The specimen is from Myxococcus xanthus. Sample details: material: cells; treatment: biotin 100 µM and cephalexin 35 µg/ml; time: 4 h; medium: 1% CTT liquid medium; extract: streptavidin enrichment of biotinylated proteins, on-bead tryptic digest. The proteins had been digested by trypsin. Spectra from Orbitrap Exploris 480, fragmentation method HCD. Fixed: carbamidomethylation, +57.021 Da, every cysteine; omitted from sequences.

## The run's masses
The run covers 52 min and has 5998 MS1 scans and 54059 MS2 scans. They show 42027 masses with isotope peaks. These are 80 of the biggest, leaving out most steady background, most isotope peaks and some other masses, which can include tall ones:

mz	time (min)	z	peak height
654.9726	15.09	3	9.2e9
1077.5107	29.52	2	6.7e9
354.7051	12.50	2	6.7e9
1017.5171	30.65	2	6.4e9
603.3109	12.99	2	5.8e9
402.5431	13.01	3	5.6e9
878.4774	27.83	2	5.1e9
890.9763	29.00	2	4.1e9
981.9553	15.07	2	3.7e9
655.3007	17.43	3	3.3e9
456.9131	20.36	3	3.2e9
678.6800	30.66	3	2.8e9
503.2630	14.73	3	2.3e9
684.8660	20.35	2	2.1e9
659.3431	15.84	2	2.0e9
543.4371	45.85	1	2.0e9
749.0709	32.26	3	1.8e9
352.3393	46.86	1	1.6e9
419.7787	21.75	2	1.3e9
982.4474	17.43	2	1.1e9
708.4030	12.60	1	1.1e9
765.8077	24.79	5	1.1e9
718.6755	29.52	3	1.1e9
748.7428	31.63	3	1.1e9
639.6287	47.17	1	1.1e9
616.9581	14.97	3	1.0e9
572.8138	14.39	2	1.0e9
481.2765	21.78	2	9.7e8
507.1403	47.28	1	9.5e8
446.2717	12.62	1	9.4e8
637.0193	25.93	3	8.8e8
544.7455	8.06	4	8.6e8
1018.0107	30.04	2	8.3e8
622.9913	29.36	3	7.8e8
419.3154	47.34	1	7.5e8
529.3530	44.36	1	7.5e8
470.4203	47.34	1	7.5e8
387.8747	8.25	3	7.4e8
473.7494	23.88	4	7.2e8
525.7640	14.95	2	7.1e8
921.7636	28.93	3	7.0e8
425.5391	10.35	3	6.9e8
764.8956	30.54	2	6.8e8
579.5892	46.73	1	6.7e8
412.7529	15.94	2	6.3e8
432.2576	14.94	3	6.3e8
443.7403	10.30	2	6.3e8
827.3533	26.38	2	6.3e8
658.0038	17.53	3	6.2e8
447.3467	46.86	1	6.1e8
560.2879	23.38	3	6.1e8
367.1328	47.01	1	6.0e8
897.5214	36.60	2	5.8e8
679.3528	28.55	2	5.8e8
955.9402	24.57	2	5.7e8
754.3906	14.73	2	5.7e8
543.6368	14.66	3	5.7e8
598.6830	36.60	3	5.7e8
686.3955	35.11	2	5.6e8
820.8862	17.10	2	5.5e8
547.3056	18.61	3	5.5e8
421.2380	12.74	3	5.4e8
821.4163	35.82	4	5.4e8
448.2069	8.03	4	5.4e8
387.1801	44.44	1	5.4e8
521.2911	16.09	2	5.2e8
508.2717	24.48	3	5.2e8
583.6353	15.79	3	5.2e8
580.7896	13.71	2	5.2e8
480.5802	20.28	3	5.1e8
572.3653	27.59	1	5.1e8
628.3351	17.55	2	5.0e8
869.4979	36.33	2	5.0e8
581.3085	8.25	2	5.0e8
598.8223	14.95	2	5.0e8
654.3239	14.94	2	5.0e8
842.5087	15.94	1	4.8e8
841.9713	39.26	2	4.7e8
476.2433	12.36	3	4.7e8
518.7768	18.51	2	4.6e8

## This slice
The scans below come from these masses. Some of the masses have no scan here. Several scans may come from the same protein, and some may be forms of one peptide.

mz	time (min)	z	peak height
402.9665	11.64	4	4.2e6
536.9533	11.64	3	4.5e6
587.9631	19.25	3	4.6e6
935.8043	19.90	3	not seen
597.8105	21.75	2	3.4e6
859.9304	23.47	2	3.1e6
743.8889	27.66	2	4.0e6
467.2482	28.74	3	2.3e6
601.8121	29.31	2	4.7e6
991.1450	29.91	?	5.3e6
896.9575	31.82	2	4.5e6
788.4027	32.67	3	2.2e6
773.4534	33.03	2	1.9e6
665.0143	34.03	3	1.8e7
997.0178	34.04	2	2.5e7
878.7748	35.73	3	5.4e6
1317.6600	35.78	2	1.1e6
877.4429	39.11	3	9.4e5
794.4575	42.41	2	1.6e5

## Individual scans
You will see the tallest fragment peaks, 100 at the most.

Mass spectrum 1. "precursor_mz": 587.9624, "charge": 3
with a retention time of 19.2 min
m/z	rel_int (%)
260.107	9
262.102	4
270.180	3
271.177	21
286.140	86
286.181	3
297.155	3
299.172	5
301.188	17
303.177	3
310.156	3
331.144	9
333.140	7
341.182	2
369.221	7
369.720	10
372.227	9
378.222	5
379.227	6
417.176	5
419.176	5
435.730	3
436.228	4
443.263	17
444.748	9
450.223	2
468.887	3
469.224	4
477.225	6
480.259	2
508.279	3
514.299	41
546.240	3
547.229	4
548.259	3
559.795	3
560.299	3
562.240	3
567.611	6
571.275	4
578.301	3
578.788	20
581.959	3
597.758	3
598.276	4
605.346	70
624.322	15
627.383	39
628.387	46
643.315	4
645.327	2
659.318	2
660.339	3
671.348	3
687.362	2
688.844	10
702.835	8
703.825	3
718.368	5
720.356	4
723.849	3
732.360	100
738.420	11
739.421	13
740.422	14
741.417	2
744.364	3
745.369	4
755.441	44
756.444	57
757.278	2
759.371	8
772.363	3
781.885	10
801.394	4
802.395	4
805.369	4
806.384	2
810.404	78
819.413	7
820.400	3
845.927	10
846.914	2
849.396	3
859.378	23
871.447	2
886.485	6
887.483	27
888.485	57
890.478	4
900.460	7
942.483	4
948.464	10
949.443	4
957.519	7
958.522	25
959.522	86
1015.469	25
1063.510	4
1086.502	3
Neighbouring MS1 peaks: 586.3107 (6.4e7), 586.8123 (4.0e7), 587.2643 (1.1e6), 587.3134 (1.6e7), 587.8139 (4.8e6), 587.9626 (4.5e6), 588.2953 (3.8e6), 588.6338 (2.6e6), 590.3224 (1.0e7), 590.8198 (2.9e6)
Identified fragments: {"y(4)": 508.279, "y(5) +P": 605.346, "y(5)++": 303.177, "y(6) +D": 720.356, "y(7) +E": 849.396, "y(9)++ +RL": 559.795, "y(10)++ +E": 624.322, "y(11)++ +E": 688.844, "y(12)++ +S": 732.360, "y(13)++ +V": 781.885, "y(14)++ +G": 810.404, "y(15)++ +A": 845.927, "b(4)": 299.172, "y(12)-NH3++": 723.849, "y(14)-H2O++": 801.394, "a(4)": 271.177, "prec-H2O+++": 581.959, "y(9)++ 13C": 560.299}
Interpretation: AAGVSEERLEDPSFVR, 99%

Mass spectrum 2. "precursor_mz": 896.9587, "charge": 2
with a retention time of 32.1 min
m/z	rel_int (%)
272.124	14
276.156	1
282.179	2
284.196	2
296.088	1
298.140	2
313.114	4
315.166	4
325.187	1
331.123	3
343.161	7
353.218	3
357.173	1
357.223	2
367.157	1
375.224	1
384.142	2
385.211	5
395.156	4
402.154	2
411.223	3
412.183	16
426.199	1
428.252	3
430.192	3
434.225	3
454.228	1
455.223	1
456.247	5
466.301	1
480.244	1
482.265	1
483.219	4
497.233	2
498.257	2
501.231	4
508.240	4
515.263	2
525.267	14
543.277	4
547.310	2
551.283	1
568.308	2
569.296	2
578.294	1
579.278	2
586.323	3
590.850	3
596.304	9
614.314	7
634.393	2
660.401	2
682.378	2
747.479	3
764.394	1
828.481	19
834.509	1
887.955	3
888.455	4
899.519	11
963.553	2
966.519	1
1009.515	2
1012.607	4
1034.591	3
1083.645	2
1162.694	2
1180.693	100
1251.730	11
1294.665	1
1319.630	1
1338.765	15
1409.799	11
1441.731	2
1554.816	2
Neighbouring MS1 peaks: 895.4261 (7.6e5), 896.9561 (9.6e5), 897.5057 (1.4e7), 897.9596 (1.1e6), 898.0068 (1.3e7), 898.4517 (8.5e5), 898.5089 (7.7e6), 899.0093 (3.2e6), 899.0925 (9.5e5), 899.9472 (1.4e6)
Identified fragments: {"y(2) +EK": 276.156, "y(3) +V": 375.224, "y(9)": 1009.515, "y(12) +GEV": 1294.665, "y(13) +F": 1441.731, "y(14) +I": 1554.816, "b(12)": 1319.630, "b(9)-H2O": 966.519, "prec-H2O++": 887.955, "prec-NH3++": 888.455}
Interpretation: HTIFGEVLSGYDVVEK, 90%
Probable co-eluting peptide: GDVIASAPALAPALLSEAK, charge 2, m/z 897.50; its peaks: b(3) 272.124, b(4) 385.211, y(4) 434.225, b(5) 456.247, b(6) 543.277, y(5) 547.310, b(7) 614.314, y(8) 828.481, y(9) 899.519, y(10) 1012.607, y(11) 1083.645, y(12) 1180.693, y(13) 1251.730, y(14) 1338.765, y(15) 1409.799

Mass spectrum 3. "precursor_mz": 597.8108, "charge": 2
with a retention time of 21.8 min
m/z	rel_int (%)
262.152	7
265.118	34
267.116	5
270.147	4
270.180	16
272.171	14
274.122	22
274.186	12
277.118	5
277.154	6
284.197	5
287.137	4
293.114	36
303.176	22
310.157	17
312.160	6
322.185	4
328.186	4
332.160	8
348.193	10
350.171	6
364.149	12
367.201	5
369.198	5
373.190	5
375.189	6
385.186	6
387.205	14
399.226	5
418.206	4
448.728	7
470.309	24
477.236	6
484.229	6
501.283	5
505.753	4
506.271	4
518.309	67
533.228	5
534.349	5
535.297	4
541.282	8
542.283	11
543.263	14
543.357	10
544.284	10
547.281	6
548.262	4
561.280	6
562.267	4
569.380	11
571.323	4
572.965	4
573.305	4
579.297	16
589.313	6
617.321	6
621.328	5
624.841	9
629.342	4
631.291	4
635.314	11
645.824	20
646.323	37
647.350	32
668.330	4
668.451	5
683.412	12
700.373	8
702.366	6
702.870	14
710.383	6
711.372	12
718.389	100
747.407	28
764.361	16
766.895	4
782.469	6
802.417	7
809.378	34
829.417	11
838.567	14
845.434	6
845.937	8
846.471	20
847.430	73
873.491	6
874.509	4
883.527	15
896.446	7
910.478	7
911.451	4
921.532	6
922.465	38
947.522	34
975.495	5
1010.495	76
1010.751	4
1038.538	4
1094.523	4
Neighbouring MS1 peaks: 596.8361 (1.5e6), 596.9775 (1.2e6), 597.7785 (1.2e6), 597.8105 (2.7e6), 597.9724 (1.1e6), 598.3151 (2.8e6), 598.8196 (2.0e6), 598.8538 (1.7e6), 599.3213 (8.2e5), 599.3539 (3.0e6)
Identified fragments: {"y(2) +FR": 322.185, "y(4) +PV": 518.309, "y(5) +E": 647.350, "y(6) +A": 718.389, "y(7) +E": 847.430, "y(8) +Y": 1010.495, "y(8)++": 505.753, "b(3) +ALY": 348.193, "b(4) +E": 477.236, "y(4)-NH3": 501.283, "y(5)-H2O": 629.342, "y(6)-H2O": 700.373, "y(7)-H2O": 829.417, "internal YEA": 364.149}
Interpretation: ALYEAEPVFR, 99%
Probable co-eluting peptide: TFTVGM(ox)PVTVK, charge 2, m/z 598.32; its peaks: b(3) 350.171, y(7) 747.407, y(8) 846.471, y(9) 947.522

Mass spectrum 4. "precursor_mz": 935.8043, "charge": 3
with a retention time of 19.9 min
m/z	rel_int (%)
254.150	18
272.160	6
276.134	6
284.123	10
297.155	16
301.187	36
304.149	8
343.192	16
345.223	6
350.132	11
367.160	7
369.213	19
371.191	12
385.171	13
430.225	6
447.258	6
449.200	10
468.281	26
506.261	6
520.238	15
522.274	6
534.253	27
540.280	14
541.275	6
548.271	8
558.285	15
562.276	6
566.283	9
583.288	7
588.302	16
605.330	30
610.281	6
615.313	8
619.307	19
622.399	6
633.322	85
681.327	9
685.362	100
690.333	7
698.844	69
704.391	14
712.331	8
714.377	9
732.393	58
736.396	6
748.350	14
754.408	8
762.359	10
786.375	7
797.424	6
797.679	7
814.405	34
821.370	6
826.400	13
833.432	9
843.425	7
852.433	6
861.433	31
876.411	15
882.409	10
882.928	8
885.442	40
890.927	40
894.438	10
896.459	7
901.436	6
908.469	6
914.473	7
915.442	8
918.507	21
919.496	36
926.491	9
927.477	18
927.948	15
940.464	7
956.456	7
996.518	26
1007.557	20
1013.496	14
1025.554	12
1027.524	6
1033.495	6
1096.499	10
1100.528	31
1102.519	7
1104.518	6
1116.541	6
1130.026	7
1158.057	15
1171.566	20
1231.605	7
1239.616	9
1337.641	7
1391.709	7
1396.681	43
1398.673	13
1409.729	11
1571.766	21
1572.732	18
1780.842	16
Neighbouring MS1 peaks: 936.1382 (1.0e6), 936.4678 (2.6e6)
Identified fragments: {"y(3) +AVR": 345.223, "y(6) +GGE": 588.302, "y(7) +P": 685.362, "y(8) +E": 814.405, "y(9) +A": 885.442, "y(10) +Q": 1013.496, "y(11) +S": 1100.528, "y(12) +A": 1171.566, "y(14) +PQ": 1396.681, "y(14)++": 698.844, "y(18)": 1780.842, "y(18)++": 890.927, "y(19)++ +V": 940.464, "b(3) +GTI": 272.160, "b(4) +A": 343.192, "b(5) +S": 430.225, "b(6) +Q": 558.285, "b(8) +PV": 754.408, "b(10) +TA": 926.491, "b(11) +V": 1025.554, "b(15)": 1409.729, "y(14)-NH3++": 690.333, "y(18)-NH3++": 882.409, "b(3)-H2O": 254.150, "b(6)-H2O": 540.280, "b(8)-H2O": 736.396, "b(10)-H2O": 908.469, "b(11)-H2O": 1007.557, "b(15)-H2O": 1391.709, "internal PDA": 284.123, "internal PQA": 297.155, "internal PVTA": 369.213, "internal PDAT": 385.171, "internal PVTAV": 468.281, "internal PDATPQ": 610.281}
Interpretation: GTIASQPVTAVPDATPQASQAEPGGEAVR, 99%

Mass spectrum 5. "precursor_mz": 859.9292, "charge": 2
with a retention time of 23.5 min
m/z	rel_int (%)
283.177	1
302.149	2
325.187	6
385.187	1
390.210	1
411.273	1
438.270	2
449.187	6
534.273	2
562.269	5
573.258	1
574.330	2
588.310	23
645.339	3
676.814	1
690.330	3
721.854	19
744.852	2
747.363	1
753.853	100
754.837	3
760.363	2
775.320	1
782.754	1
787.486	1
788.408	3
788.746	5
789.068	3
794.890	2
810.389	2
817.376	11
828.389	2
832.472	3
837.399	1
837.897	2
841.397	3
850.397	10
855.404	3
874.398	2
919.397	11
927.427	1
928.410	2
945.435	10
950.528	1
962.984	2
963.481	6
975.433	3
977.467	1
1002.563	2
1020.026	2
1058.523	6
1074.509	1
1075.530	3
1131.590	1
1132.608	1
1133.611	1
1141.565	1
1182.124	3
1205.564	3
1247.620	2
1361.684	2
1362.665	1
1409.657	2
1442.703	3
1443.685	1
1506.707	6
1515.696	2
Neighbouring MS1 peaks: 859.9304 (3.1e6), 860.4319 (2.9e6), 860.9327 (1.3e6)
Identified fragments: {"y(4)": 390.210, "y(6) +PT": 588.310, "y(8) +GD": 760.363, "y(9) +G": 817.376, "y(10) +Q": 945.435, "y(11) +I": 1058.523, "y(12) +M(ox)": 1205.564, "y(13)++ +F": 676.814, "y(14) +G": 1409.657, "y(15) +P": 1506.707, "y(15)++": 753.853, "y(16)++ +I": 810.389, "y(10)-H2O": 927.427, "y(10)-NH3": 928.410, "y(12)-CH4SO": 1141.565, "y(15)-CH4SO": 1442.703, "y(15)-CH4SO++": 721.854, "y(15)-H2O++": 744.852, "internal PGF": 302.149, "internal PGFM(ox)": 449.187, "internal PGFM(ox)I": 562.269, "internal PGFM(ox)IQ": 690.330}
Interpretation: VIPGFM(ox)IQGGDPTGTGR, 99%

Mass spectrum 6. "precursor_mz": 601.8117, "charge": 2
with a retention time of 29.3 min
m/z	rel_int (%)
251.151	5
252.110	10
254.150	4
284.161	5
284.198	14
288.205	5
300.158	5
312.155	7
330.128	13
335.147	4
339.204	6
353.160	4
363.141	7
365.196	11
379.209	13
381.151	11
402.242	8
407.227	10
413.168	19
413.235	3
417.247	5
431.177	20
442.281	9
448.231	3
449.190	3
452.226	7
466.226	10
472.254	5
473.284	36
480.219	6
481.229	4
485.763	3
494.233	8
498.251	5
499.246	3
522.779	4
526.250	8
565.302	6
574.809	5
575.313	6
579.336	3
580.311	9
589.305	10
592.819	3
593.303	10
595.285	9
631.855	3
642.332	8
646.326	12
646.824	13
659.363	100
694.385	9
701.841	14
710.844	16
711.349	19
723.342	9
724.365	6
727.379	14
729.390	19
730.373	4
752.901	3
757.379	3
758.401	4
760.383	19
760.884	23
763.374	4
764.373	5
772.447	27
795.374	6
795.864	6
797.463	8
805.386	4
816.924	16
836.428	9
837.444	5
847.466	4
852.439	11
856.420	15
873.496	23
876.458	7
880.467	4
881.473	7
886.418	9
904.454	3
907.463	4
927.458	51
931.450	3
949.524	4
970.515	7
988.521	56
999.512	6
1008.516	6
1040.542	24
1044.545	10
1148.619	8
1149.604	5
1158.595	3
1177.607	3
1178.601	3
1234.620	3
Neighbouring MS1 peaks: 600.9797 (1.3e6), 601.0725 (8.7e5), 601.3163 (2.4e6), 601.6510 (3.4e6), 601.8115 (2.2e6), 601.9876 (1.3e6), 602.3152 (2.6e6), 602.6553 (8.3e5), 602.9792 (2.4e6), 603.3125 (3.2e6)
Identified fragments: {"y(2) +LR": 288.205, "y(3) +N": 402.242, "y(4) +A": 473.284, "y(5) +W": 659.363, "y(6) +L": 772.447, "y(7) +T": 873.496, "y(8) +D": 988.521, "b(3) +DVD": 330.128, "b(4) +T": 431.177, "y(5)-NH3": 642.332, "y(8)-H2O": 970.515, "y(8)-H2O++": 485.763, "b(4)-H2O": 413.168, "b(5)-H2O": 526.250, "prec-NH3++": 593.303, "internal TLWA": 472.254}
Interpretation: DVDTLWANLR, 99%
Probable co-eluting peptide: VALVEGGHIAEFYLER, charge 3, m/z 601.65; its peaks: b(3) 284.198, y(3) 417.247, y(4) 580.311, y(5) 727.379, y(6) 856.420, y(7) 927.458, y(8) 1040.542, y(9) 1177.607, y(10) 1234.620

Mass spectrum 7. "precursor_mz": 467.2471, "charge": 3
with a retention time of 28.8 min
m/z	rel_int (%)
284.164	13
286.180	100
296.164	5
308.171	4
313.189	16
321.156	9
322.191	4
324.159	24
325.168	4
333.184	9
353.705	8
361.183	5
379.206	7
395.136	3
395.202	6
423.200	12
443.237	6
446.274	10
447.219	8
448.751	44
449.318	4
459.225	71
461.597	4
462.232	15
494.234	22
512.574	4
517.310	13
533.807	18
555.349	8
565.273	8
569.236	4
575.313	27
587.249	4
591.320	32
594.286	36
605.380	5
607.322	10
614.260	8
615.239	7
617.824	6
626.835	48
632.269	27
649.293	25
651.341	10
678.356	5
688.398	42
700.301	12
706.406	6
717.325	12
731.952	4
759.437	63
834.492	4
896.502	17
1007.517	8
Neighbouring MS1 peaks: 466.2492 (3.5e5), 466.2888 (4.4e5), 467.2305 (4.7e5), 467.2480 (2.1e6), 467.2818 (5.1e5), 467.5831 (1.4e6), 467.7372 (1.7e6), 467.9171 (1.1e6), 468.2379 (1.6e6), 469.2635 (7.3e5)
Identified fragments: {"y(3) +DAR": 361.183, "y(4) +T": 462.232, "y(5) +L": 575.313, "y(6) +L": 688.398, "y(7) +A": 759.437, "y(8) +H": 896.502, "y(8)++": 448.751, "y(10)++ +GL": 533.807, "y(11)++ +D": 591.320, "y(12)++ +A": 626.835, "b(6)++": 321.156, "y(12)-H2O++": 617.824, "internal GLH": 308.171, "internal GLHA": 379.206, "internal DGLH": 423.200}
Interpretation: FADGLHALLTDAR, 99%

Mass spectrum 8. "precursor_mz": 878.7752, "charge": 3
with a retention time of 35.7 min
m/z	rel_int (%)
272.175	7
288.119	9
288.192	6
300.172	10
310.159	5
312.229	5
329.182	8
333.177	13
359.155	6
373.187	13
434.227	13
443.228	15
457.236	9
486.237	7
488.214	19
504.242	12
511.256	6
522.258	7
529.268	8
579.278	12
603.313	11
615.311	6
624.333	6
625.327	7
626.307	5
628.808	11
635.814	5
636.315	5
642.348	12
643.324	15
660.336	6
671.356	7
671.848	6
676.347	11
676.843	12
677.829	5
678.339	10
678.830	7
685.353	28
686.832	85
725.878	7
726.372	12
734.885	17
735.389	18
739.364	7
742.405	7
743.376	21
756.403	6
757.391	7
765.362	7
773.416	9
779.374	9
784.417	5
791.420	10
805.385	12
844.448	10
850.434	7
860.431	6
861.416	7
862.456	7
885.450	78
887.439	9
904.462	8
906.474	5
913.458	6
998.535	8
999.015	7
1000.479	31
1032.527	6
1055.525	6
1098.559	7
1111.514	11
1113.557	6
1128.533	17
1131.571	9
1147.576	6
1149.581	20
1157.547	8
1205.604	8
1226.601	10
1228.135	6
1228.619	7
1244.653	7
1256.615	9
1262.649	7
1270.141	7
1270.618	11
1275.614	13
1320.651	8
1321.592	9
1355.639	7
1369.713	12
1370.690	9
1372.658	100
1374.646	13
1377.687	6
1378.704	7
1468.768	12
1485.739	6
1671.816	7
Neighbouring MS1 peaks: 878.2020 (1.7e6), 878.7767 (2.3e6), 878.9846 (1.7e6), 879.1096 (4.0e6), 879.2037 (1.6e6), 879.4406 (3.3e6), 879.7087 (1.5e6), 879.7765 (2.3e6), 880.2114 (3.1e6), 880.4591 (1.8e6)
Identified fragments: {"y(3) +GEK": 333.177, "y(4) +T": 434.227, "y(6) +PK(bio)": 885.450, "y(6)++": 443.228, "y(7) +D": 1000.479, "y(8) +Q": 1128.533, "y(9) +F": 1275.614, "y(10) +P": 1372.658, "y(10)++": 686.832, "y(11) +L": 1485.739, "y(11)++": 743.376, "y(13) +GE": 1671.816, "b(5)": 522.258, "b(7) +VG": 678.339, "b(8) +L": 791.420, "b(9) +A": 862.456, "b(12) +TGE": 1149.581, "b(13) +L": 1262.649, "y(8)-NH3": 1111.514, "y(10)-NH3": 1355.639, "y(10)-H2O++": 677.829, "y(15)-H2O++": 913.458, "b(5)-H2O": 504.242, "b(6)-H2O": 603.313, "b(7)-H2O": 660.336, "b(8)-H2O": 773.416, "b(9)-H2O": 844.448, "b(12)-H2O": 1131.571, "b(13)-H2O": 1244.653, "internal TGE": 288.119, "internal ATGE": 359.155, "internal PFQ": 373.187, "internal PFQD": 488.214}
Interpretation: TVSSFVGLATGELPFQDPK(bio)TGEK, 90%

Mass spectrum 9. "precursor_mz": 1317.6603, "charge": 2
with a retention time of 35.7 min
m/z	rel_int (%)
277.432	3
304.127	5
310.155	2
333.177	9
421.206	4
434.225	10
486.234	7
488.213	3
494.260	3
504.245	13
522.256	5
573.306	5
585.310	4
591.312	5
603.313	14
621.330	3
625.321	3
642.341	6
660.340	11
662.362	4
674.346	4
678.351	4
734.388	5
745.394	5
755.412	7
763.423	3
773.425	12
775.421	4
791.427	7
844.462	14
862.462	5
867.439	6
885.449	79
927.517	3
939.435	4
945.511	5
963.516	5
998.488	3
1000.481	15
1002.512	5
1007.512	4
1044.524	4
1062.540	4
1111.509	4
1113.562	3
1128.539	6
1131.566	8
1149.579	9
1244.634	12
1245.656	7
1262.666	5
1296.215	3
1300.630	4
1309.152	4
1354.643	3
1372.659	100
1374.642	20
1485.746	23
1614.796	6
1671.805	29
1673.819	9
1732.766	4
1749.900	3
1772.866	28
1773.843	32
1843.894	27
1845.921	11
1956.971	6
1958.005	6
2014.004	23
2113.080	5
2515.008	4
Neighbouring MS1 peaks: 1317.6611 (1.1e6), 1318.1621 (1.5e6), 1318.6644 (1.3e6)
The same neutral mass as scan 8, at another charge and at about the same time. Shared peaks include that scan's y(3), y(4), y(6), y(7), y(8), y(10), y(11) and y(13).
Identified fragments: {"y(3) +GEK": 333.177, "y(4) +T": 434.225, "y(6) +PK(bio)": 885.449, "y(7) +D": 1000.481, "y(8) +Q": 1128.539, "y(10) +PF": 1372.659, "y(11) +L": 1485.746, "y(12) +E": 1614.796, "y(13) +G": 1671.805, "y(14) +T": 1772.866, "y(15) +A": 1843.894, "y(16) +L": 1956.971, "y(17) +G": 2014.004, "y(17)++": 1007.512, "y(18) +V": 2113.080, "b(5)": 522.256, "b(6) +V": 621.330, "b(7) +G": 678.351, "b(8) +L": 791.427, "b(9) +A": 862.462, "b(10) +T": 963.516, "b(12) +GE": 1149.579, "b(13) +L": 1262.666, "y(6)-H2O": 867.439, "y(8)-NH3": 1111.509, "y(10)-H2O": 1354.643, "y(17)-H2O++": 998.488, "b(5)-H2O": 504.245, "b(6)-H2O": 603.313, "b(7)-H2O": 660.340, "b(8)-H2O": 773.425, "b(9)-H2O": 844.462, "b(10)-H2O": 945.511, "b(12)-H2O": 1131.566, "a(5)": 494.260, "prec-NH3++": 1309.152, "internal VSSF": 421.206, "internal PFQD": 488.213, "internal PFQDPK(bio)": 939.435}
Interpretation: TVSSFVGLATGELPFQDPK(bio)TGEK, 90%

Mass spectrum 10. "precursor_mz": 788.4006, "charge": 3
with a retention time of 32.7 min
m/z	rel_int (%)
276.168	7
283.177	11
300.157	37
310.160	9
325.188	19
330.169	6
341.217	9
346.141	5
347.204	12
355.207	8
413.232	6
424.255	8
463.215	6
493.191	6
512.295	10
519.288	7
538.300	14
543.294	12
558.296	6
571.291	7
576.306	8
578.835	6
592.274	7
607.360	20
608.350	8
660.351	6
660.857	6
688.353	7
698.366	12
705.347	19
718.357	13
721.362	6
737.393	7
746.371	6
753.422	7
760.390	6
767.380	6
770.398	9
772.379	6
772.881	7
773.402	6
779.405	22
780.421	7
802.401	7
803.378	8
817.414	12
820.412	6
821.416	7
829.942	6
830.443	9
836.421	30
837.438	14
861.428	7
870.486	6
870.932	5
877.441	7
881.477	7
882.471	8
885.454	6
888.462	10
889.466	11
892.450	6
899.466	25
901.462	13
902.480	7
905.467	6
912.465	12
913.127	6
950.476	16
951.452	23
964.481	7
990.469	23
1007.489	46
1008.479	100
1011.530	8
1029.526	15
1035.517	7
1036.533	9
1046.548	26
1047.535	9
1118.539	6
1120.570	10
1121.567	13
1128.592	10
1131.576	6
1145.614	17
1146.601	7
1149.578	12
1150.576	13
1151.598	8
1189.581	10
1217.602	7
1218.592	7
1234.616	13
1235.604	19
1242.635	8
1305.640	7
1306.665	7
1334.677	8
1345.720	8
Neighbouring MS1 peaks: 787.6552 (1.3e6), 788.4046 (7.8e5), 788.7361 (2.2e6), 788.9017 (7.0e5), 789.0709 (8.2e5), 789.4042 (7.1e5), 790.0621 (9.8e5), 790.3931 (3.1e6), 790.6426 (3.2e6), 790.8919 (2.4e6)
Identified fragments: {"y(2) +TR": 276.168, "y(3) +A": 347.204, "y(5) +FL": 607.360, "y(7) +GD": 779.405, "y(8) +G": 836.421, "y(9) +N(deam)": 951.452, "y(10) +G": 1008.479, "y(11) +I": 1121.567, "y(12) +N": 1235.604, "y(13) +V": 1334.677, "y(16)++ +PVQ": 829.942, "b(5)": 576.306, "b(6) +E": 705.347, "b(7) +P": 802.401, "b(8) +V": 901.462, "b(9) +Q": 1029.526, "b(10) +V": 1128.592, "b(11) +N": 1242.635, "y(10)-H2O": 990.469, "y(12)-H2O": 1217.602, "y(12)-NH3": 1218.592, "y(15)-NH3++": 772.881, "y(16)-NH3++": 821.416, "y(17)-H2O++": 885.454, "b(5)-H2O": 558.296, "b(9)-H2O": 1011.530, "internal PVQ": 325.188, "internal LES": 330.169, "internal PVQV": 424.255, "internal ESFE": 493.191, "internal PVQVN": 538.300, "y(16)++ 13C": 830.443}
Interpretation: VLESFEPVQVNIGN(deam)GGDFLATR, 95%

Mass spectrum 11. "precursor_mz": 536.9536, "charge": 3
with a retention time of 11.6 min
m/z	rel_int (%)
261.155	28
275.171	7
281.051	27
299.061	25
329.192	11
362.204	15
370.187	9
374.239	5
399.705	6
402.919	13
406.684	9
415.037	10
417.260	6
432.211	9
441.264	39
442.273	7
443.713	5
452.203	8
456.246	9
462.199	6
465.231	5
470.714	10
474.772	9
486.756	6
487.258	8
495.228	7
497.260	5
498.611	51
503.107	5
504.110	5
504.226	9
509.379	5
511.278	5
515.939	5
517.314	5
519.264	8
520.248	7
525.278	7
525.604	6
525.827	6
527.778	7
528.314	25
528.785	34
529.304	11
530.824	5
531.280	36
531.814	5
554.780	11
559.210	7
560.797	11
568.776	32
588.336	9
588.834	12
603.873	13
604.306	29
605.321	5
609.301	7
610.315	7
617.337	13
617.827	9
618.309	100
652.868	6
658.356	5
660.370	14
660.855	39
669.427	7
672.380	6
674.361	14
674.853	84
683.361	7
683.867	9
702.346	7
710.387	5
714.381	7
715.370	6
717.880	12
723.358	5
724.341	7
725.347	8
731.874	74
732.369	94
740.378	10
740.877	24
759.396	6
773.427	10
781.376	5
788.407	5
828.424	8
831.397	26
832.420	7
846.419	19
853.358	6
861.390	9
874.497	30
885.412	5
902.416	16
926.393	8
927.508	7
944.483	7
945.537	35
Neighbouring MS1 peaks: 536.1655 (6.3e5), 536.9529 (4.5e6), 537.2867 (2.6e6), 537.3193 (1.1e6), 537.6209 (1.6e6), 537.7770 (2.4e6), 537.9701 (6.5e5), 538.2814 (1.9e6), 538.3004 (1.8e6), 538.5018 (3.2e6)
Identified fragments: {"y(2) +NK": 261.155, "y(3) +I": 374.239, "y(6) +PVV": 669.427, "y(9)++ +PRQ": 525.827, "y(10)++ +R": 603.873, "y(11)+++ +D": 441.264, "y(13)+++ +GD": 498.611, "b(5)": 559.210, "b(7)++ +PR": 406.684, "b(8)++ +Q": 470.714, "b(10)++ +PV": 568.776, "b(11)++ +V": 618.309, "b(12)++ +I": 674.853, "b(13)++ +N": 731.874, "y(9)-NH3++": 517.314, "y(11)-NH3++": 652.868, "y(12)-NH3++": 710.387, "b(8)-NH3++": 462.199, "b(11)-H2O++": 609.301, "b(13)-NH3++": 723.358, "prec-NH3+++": 531.280, "b(13)++ 13C": 732.369}
Interpretation: DGDDRPRQPVVINK, 99%
Probable co-eluting peptide: KATLNAISAGK, charge 2, m/z 537.32; its peaks: y(3) 275.171, y(4) 362.204, b(5) 528.314, y(7) 660.370, y(9) 874.497, y(10) 945.537

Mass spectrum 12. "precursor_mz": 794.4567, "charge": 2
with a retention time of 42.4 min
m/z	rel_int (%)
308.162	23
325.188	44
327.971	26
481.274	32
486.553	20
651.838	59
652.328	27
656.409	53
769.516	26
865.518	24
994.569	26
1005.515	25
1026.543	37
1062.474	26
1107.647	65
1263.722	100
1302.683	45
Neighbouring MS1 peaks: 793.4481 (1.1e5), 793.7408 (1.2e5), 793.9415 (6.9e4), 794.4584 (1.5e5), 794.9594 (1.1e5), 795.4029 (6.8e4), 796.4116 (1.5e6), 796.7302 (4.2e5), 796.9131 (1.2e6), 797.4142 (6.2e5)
Identified fragments: {"y(7)": 865.518, "y(8) +E": 994.569, "y(9) +I": 1107.647, "y(11) +GV": 1263.722, "b(3) +NPL": 325.188, "b(5) +GV": 481.274, "b(3)-NH3": 308.162}
Interpretation: NPLGVIETSLYILR, 90%

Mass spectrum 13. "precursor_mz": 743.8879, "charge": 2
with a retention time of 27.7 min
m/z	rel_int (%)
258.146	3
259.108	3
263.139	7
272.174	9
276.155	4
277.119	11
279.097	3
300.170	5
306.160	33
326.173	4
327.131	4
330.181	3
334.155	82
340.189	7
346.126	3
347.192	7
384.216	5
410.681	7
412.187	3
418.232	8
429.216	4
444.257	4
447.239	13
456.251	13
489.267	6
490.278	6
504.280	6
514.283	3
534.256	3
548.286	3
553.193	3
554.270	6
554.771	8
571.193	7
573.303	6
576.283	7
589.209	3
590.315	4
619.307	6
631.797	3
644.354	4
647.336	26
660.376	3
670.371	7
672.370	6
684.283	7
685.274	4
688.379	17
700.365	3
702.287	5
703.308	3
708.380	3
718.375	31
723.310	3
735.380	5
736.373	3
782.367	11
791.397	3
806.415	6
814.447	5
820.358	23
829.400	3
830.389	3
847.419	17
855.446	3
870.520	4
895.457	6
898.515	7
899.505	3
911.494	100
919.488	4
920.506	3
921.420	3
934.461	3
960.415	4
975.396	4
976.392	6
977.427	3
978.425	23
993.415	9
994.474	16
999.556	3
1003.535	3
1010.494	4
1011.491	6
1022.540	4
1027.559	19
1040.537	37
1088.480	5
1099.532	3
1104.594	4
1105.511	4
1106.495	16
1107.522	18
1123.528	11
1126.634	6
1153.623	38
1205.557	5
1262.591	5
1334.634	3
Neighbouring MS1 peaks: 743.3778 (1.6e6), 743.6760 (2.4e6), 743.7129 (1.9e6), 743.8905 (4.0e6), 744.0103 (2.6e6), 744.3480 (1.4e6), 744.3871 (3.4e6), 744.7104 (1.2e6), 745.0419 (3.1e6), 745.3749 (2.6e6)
Identified fragments: {"y(2) +PR": 272.174, "y(4) +TA": 444.257, "y(5) +E": 573.303, "y(6) +V": 672.370, "y(8) +AA": 814.447, "y(9) +P": 911.494, "y(9)++": 456.251, "y(10) +E": 1040.537, "y(11) +I": 1153.623, "b(2) +FW": 334.155, "b(3) +I": 447.239, "b(4) +E": 576.283, "a(2)": 306.160, "a(4)": 548.286, "prec-NH3++": 735.380, "internal IEP": 340.189, "internal WIE": 429.216}
Interpretation: FWIEPAAVETAPR, 99%
Probable co-eluting peptide: ENTEDIYAGIEFEAGTAAAEK, charge 3, m/z 743.68; its peaks: y(2) 276.155, y(3) 347.192, y(4) 418.232, y(5) 489.267, b(5) 589.209, y(6) 590.315, y(7) 647.336, y(8) 718.375, y(9) 847.419, b(9) 993.415, b(10) 1106.495, y(11) 1123.528

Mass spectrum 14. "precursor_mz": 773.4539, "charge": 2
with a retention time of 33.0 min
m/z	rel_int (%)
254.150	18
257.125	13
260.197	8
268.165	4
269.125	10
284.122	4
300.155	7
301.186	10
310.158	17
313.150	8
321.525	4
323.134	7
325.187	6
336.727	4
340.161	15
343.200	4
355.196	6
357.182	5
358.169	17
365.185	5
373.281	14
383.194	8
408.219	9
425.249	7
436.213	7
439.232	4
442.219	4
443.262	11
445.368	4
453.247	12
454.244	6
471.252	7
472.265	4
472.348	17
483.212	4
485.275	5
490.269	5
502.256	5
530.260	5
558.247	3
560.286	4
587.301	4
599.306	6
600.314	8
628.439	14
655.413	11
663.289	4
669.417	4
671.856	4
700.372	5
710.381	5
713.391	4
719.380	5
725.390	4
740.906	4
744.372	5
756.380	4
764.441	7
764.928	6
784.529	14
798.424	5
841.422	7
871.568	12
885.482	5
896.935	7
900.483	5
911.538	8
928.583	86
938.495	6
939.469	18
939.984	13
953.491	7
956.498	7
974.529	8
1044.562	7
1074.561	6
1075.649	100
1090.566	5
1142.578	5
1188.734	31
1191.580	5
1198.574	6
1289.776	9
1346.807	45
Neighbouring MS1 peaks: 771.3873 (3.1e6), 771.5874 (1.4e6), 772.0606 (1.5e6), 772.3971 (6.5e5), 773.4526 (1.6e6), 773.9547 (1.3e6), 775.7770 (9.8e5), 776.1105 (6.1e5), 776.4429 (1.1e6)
Identified fragments: {"y(2) +LK": 260.197, "y(3) +L": 373.281, "y(4) +V": 472.348, "y(6) +GV": 628.439, "y(8) +GV": 784.529, "y(9) +S": 871.568, "y(10) +G": 928.583, "y(11) +F": 1075.649, "y(12) +L": 1188.734, "y(13) +T": 1289.776, "y(14) +G": 1346.807, "b(3) +AQG": 257.125, "b(4) +T": 358.169, "b(5) +L": 471.252, "b(12)": 1074.561, "b(4)-H2O": 340.161, "b(5)-H2O": 453.247, "b(6)-H2O": 600.314, "b(8)-H2O": 744.372, "a(5)": 443.262, "prec-H2O++": 764.441, "prec-NH3++": 764.928}
Interpretation: AQGTLFGSGVGVVLLK, 99%

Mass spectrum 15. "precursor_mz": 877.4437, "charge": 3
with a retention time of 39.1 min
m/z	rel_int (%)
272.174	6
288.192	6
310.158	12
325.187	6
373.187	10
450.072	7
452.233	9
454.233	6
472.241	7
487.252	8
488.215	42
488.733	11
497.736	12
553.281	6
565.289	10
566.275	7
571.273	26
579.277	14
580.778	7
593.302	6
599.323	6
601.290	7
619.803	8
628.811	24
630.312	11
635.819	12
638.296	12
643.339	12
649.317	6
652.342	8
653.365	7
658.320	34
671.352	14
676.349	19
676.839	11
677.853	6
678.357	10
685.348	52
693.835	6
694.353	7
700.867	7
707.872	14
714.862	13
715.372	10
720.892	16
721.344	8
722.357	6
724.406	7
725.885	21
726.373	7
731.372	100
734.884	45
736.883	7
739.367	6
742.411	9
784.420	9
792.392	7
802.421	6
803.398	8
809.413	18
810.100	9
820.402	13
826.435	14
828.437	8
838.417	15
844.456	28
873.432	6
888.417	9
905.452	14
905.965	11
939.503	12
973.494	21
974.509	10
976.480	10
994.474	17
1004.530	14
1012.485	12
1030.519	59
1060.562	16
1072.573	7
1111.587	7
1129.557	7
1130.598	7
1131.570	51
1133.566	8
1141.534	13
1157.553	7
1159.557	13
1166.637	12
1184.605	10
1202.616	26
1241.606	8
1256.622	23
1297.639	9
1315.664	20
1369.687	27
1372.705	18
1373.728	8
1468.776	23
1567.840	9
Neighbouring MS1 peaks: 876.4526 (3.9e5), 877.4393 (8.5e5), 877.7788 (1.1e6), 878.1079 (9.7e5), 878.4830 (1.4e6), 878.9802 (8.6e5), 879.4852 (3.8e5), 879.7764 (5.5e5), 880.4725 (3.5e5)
Identified fragments: {"y(4)": 487.252, "y(6) +PF": 731.372, "y(7) +L": 844.456, "y(8) +E": 973.494, "y(9) +G": 1030.519, "y(10) +T": 1131.570, "y(11) +A": 1202.616, "y(12) +L": 1315.664, "y(13) +G": 1372.705, "b(4)": 638.296, "b(6) +TV": 838.417, "b(8) +SS": 1012.485, "b(9) +F": 1159.557, "b(11)++ +VG": 658.320, "b(12)++ +L": 714.862, "y(7)-H2O": 826.435, "y(11)-H2O": 1184.605, "y(11)-NH3++": 593.302, "y(13)-H2O++": 677.853, "y(13)-NH3++": 678.357, "b(5)-H2O": 721.344, "b(6)-H2O": 820.402, "b(8)-H2O": 994.474, "b(8)-H2O++": 497.736, "b(9)-H2O": 1141.534, "b(9)-H2O++": 571.273, "b(10)-NH3": 1241.606, "b(11)-H2O": 1297.639, "b(11)-H2O++": 649.317, "b(14)-NH3++": 792.392, "internal PFQ": 373.187, "internal PK(bio)": 452.233, "internal PFQD": 488.215, "internal PK(bio)T": 553.281}
Interpretation: DAPK(bio)TVSSFVGLATGELPFQDPK, 90%

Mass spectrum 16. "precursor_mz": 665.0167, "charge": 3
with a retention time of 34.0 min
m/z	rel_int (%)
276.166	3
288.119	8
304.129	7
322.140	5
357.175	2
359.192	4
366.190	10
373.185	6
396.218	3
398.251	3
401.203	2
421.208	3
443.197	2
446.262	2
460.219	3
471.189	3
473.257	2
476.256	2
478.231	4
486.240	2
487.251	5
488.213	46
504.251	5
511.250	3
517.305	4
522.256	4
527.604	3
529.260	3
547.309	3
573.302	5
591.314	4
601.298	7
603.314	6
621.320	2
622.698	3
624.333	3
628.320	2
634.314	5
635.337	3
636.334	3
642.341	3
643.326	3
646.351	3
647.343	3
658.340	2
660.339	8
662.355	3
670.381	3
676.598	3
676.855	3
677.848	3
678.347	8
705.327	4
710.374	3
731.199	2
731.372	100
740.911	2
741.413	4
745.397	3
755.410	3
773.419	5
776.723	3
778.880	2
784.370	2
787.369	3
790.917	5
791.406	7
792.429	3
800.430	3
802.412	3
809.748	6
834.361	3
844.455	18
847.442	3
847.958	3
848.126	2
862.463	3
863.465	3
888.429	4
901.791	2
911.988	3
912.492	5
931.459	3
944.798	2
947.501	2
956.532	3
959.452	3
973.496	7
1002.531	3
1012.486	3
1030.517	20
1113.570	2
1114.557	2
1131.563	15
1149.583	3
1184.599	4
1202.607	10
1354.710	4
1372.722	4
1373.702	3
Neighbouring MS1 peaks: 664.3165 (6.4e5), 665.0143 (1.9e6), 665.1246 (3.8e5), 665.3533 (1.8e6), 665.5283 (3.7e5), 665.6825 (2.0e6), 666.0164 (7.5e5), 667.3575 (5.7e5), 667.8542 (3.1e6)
Compared with scan 15, the neutral mass is about 637.28 Da lighter. Recurring here: that scan's y(4), y(6), y(7), y(8), y(9), y(10), y(11) and y(13).
Identified fragments: {"y(3) +DPK": 359.192, "y(4) +Q": 487.251, "y(5) +F": 634.314, "y(6) +P": 731.372, "y(6)++": 366.190, "y(7) +L": 844.455, "y(8) +E": 973.496, "y(9) +G": 1030.517, "y(10) +T": 1131.563, "y(11) +A": 1202.607, "y(12)++ +L": 658.340, "y(13) +G": 1372.722, "b(5)": 522.256, "b(6) +V": 621.320, "b(7) +G": 678.347, "b(9) +LA": 862.463, "b(12) +TGE": 1149.583, "y(10)-H2O": 1113.570, "y(10)-NH3": 1114.557, "y(11)-H2O": 1184.599, "y(13)-H2O": 1354.710, "y(13)-H2O++": 677.848, "b(4)-H2O": 357.175, "b(5)-H2O": 504.251, "b(6)-H2O": 603.314, "b(7)-H2O": 660.339, "b(8)-H2O": 773.419, "b(11)-H2O": 1002.531, "internal TGE": 288.119, "internal SSF-H2O": 304.129, "internal SSF": 322.140, "internal PFQ": 373.185, "internal TGEL": 401.203, "internal VSSF": 421.208, "internal PFQD": 488.213, "b(9) 13C": 863.465}
Interpretation: TVSSFVGLATGELPFQDPK, 99%

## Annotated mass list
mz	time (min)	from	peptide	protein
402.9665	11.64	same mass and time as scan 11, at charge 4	DGDDRPRQPVVINK	Peptidyl-prolyl cis-trans isomerase (A0A7Y4IIM0)
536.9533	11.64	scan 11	DGDDRPRQPVVINK	Peptidyl-prolyl cis-trans isomerase (A0A7Y4IIM0)
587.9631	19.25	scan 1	AAGVSEERLEDPSFVR	Polyketide synthase type I (Q1D6B5)
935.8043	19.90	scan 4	GTIASQPVTAVPDATPQASQAEPGGEAVR	Polyketide synthase type I (Q1D6B5)
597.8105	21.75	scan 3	ALYEAEPVFR	Polyketide synthase type I (Q1D6B5)
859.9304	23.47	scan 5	VIPGFM(ox)IQGGDPTGTGR	Peptidyl-prolyl cis-trans isomerase (A0A7Y4IIM0)
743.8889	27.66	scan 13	FWIEPAAVETAPR	Polyketide synthase type I (Q1D6B5)
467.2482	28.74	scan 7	FADGLHALLTDAR	Polyketide synthase type I (Q1D6B5)
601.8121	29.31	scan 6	DVDTLWANLR	Polyketide synthase type I (Q1D6B5)
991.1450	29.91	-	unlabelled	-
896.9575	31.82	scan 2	HTIFGEVLSGYDVVEK	Peptidyl-prolyl cis-trans isomerase (A0A7Y4IIM0)
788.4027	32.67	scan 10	VLESFEPVQVNIGN(deam)GGDFLATR	Polyketide synthase type I (Q1D6B5)
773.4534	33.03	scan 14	AQGTLFGSGVGVVLLK	Polyketide synthase type I (Q1D6B5)
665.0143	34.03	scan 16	TVSSFVGLATGELPFQDPK	Peptidyl-prolyl cis-trans isomerase (A0A7Y4IIM0)
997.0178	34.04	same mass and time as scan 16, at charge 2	TVSSFVGLATGELPFQDPK	Peptidyl-prolyl cis-trans isomerase (A0A7Y4IIM0)
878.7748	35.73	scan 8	TVSSFVGLATGELPFQDPK(bio)TGEK	Peptidyl-prolyl cis-trans isomerase (A0A7Y4IIM0)
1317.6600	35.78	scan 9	TVSSFVGLATGELPFQDPK(bio)TGEK	Peptidyl-prolyl cis-trans isomerase (A0A7Y4IIM0)
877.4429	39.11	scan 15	DAPK(bio)TVSSFVGLATGELPFQDPK	Peptidyl-prolyl cis-trans isomerase (A0A7Y4IIM0)
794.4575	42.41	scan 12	NPLGVIETSLYILR	histidine kinase (A0A7Y4IFH5)

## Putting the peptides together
- Scans 1, 3, 4, 6, 7, 10, 13 and 14: 8 peptides of Polyketide synthase type I (MXAN_3621, Q1D6B5). These scans cover residues 60-69, 85-100, 177-198, 274-289, 585-594, 825-837 and 925-966 of its 1096 residues.
- Scans 2, 5, 8, 9, 11, 15 and 16: 6 peptides of Peptidyl-prolyl cis-trans isomerase (HNV28_13045, A0A7Y4IIM0). These scans cover residues 47-73, 87-103, 155-170 and 177-190 of its 198 residues.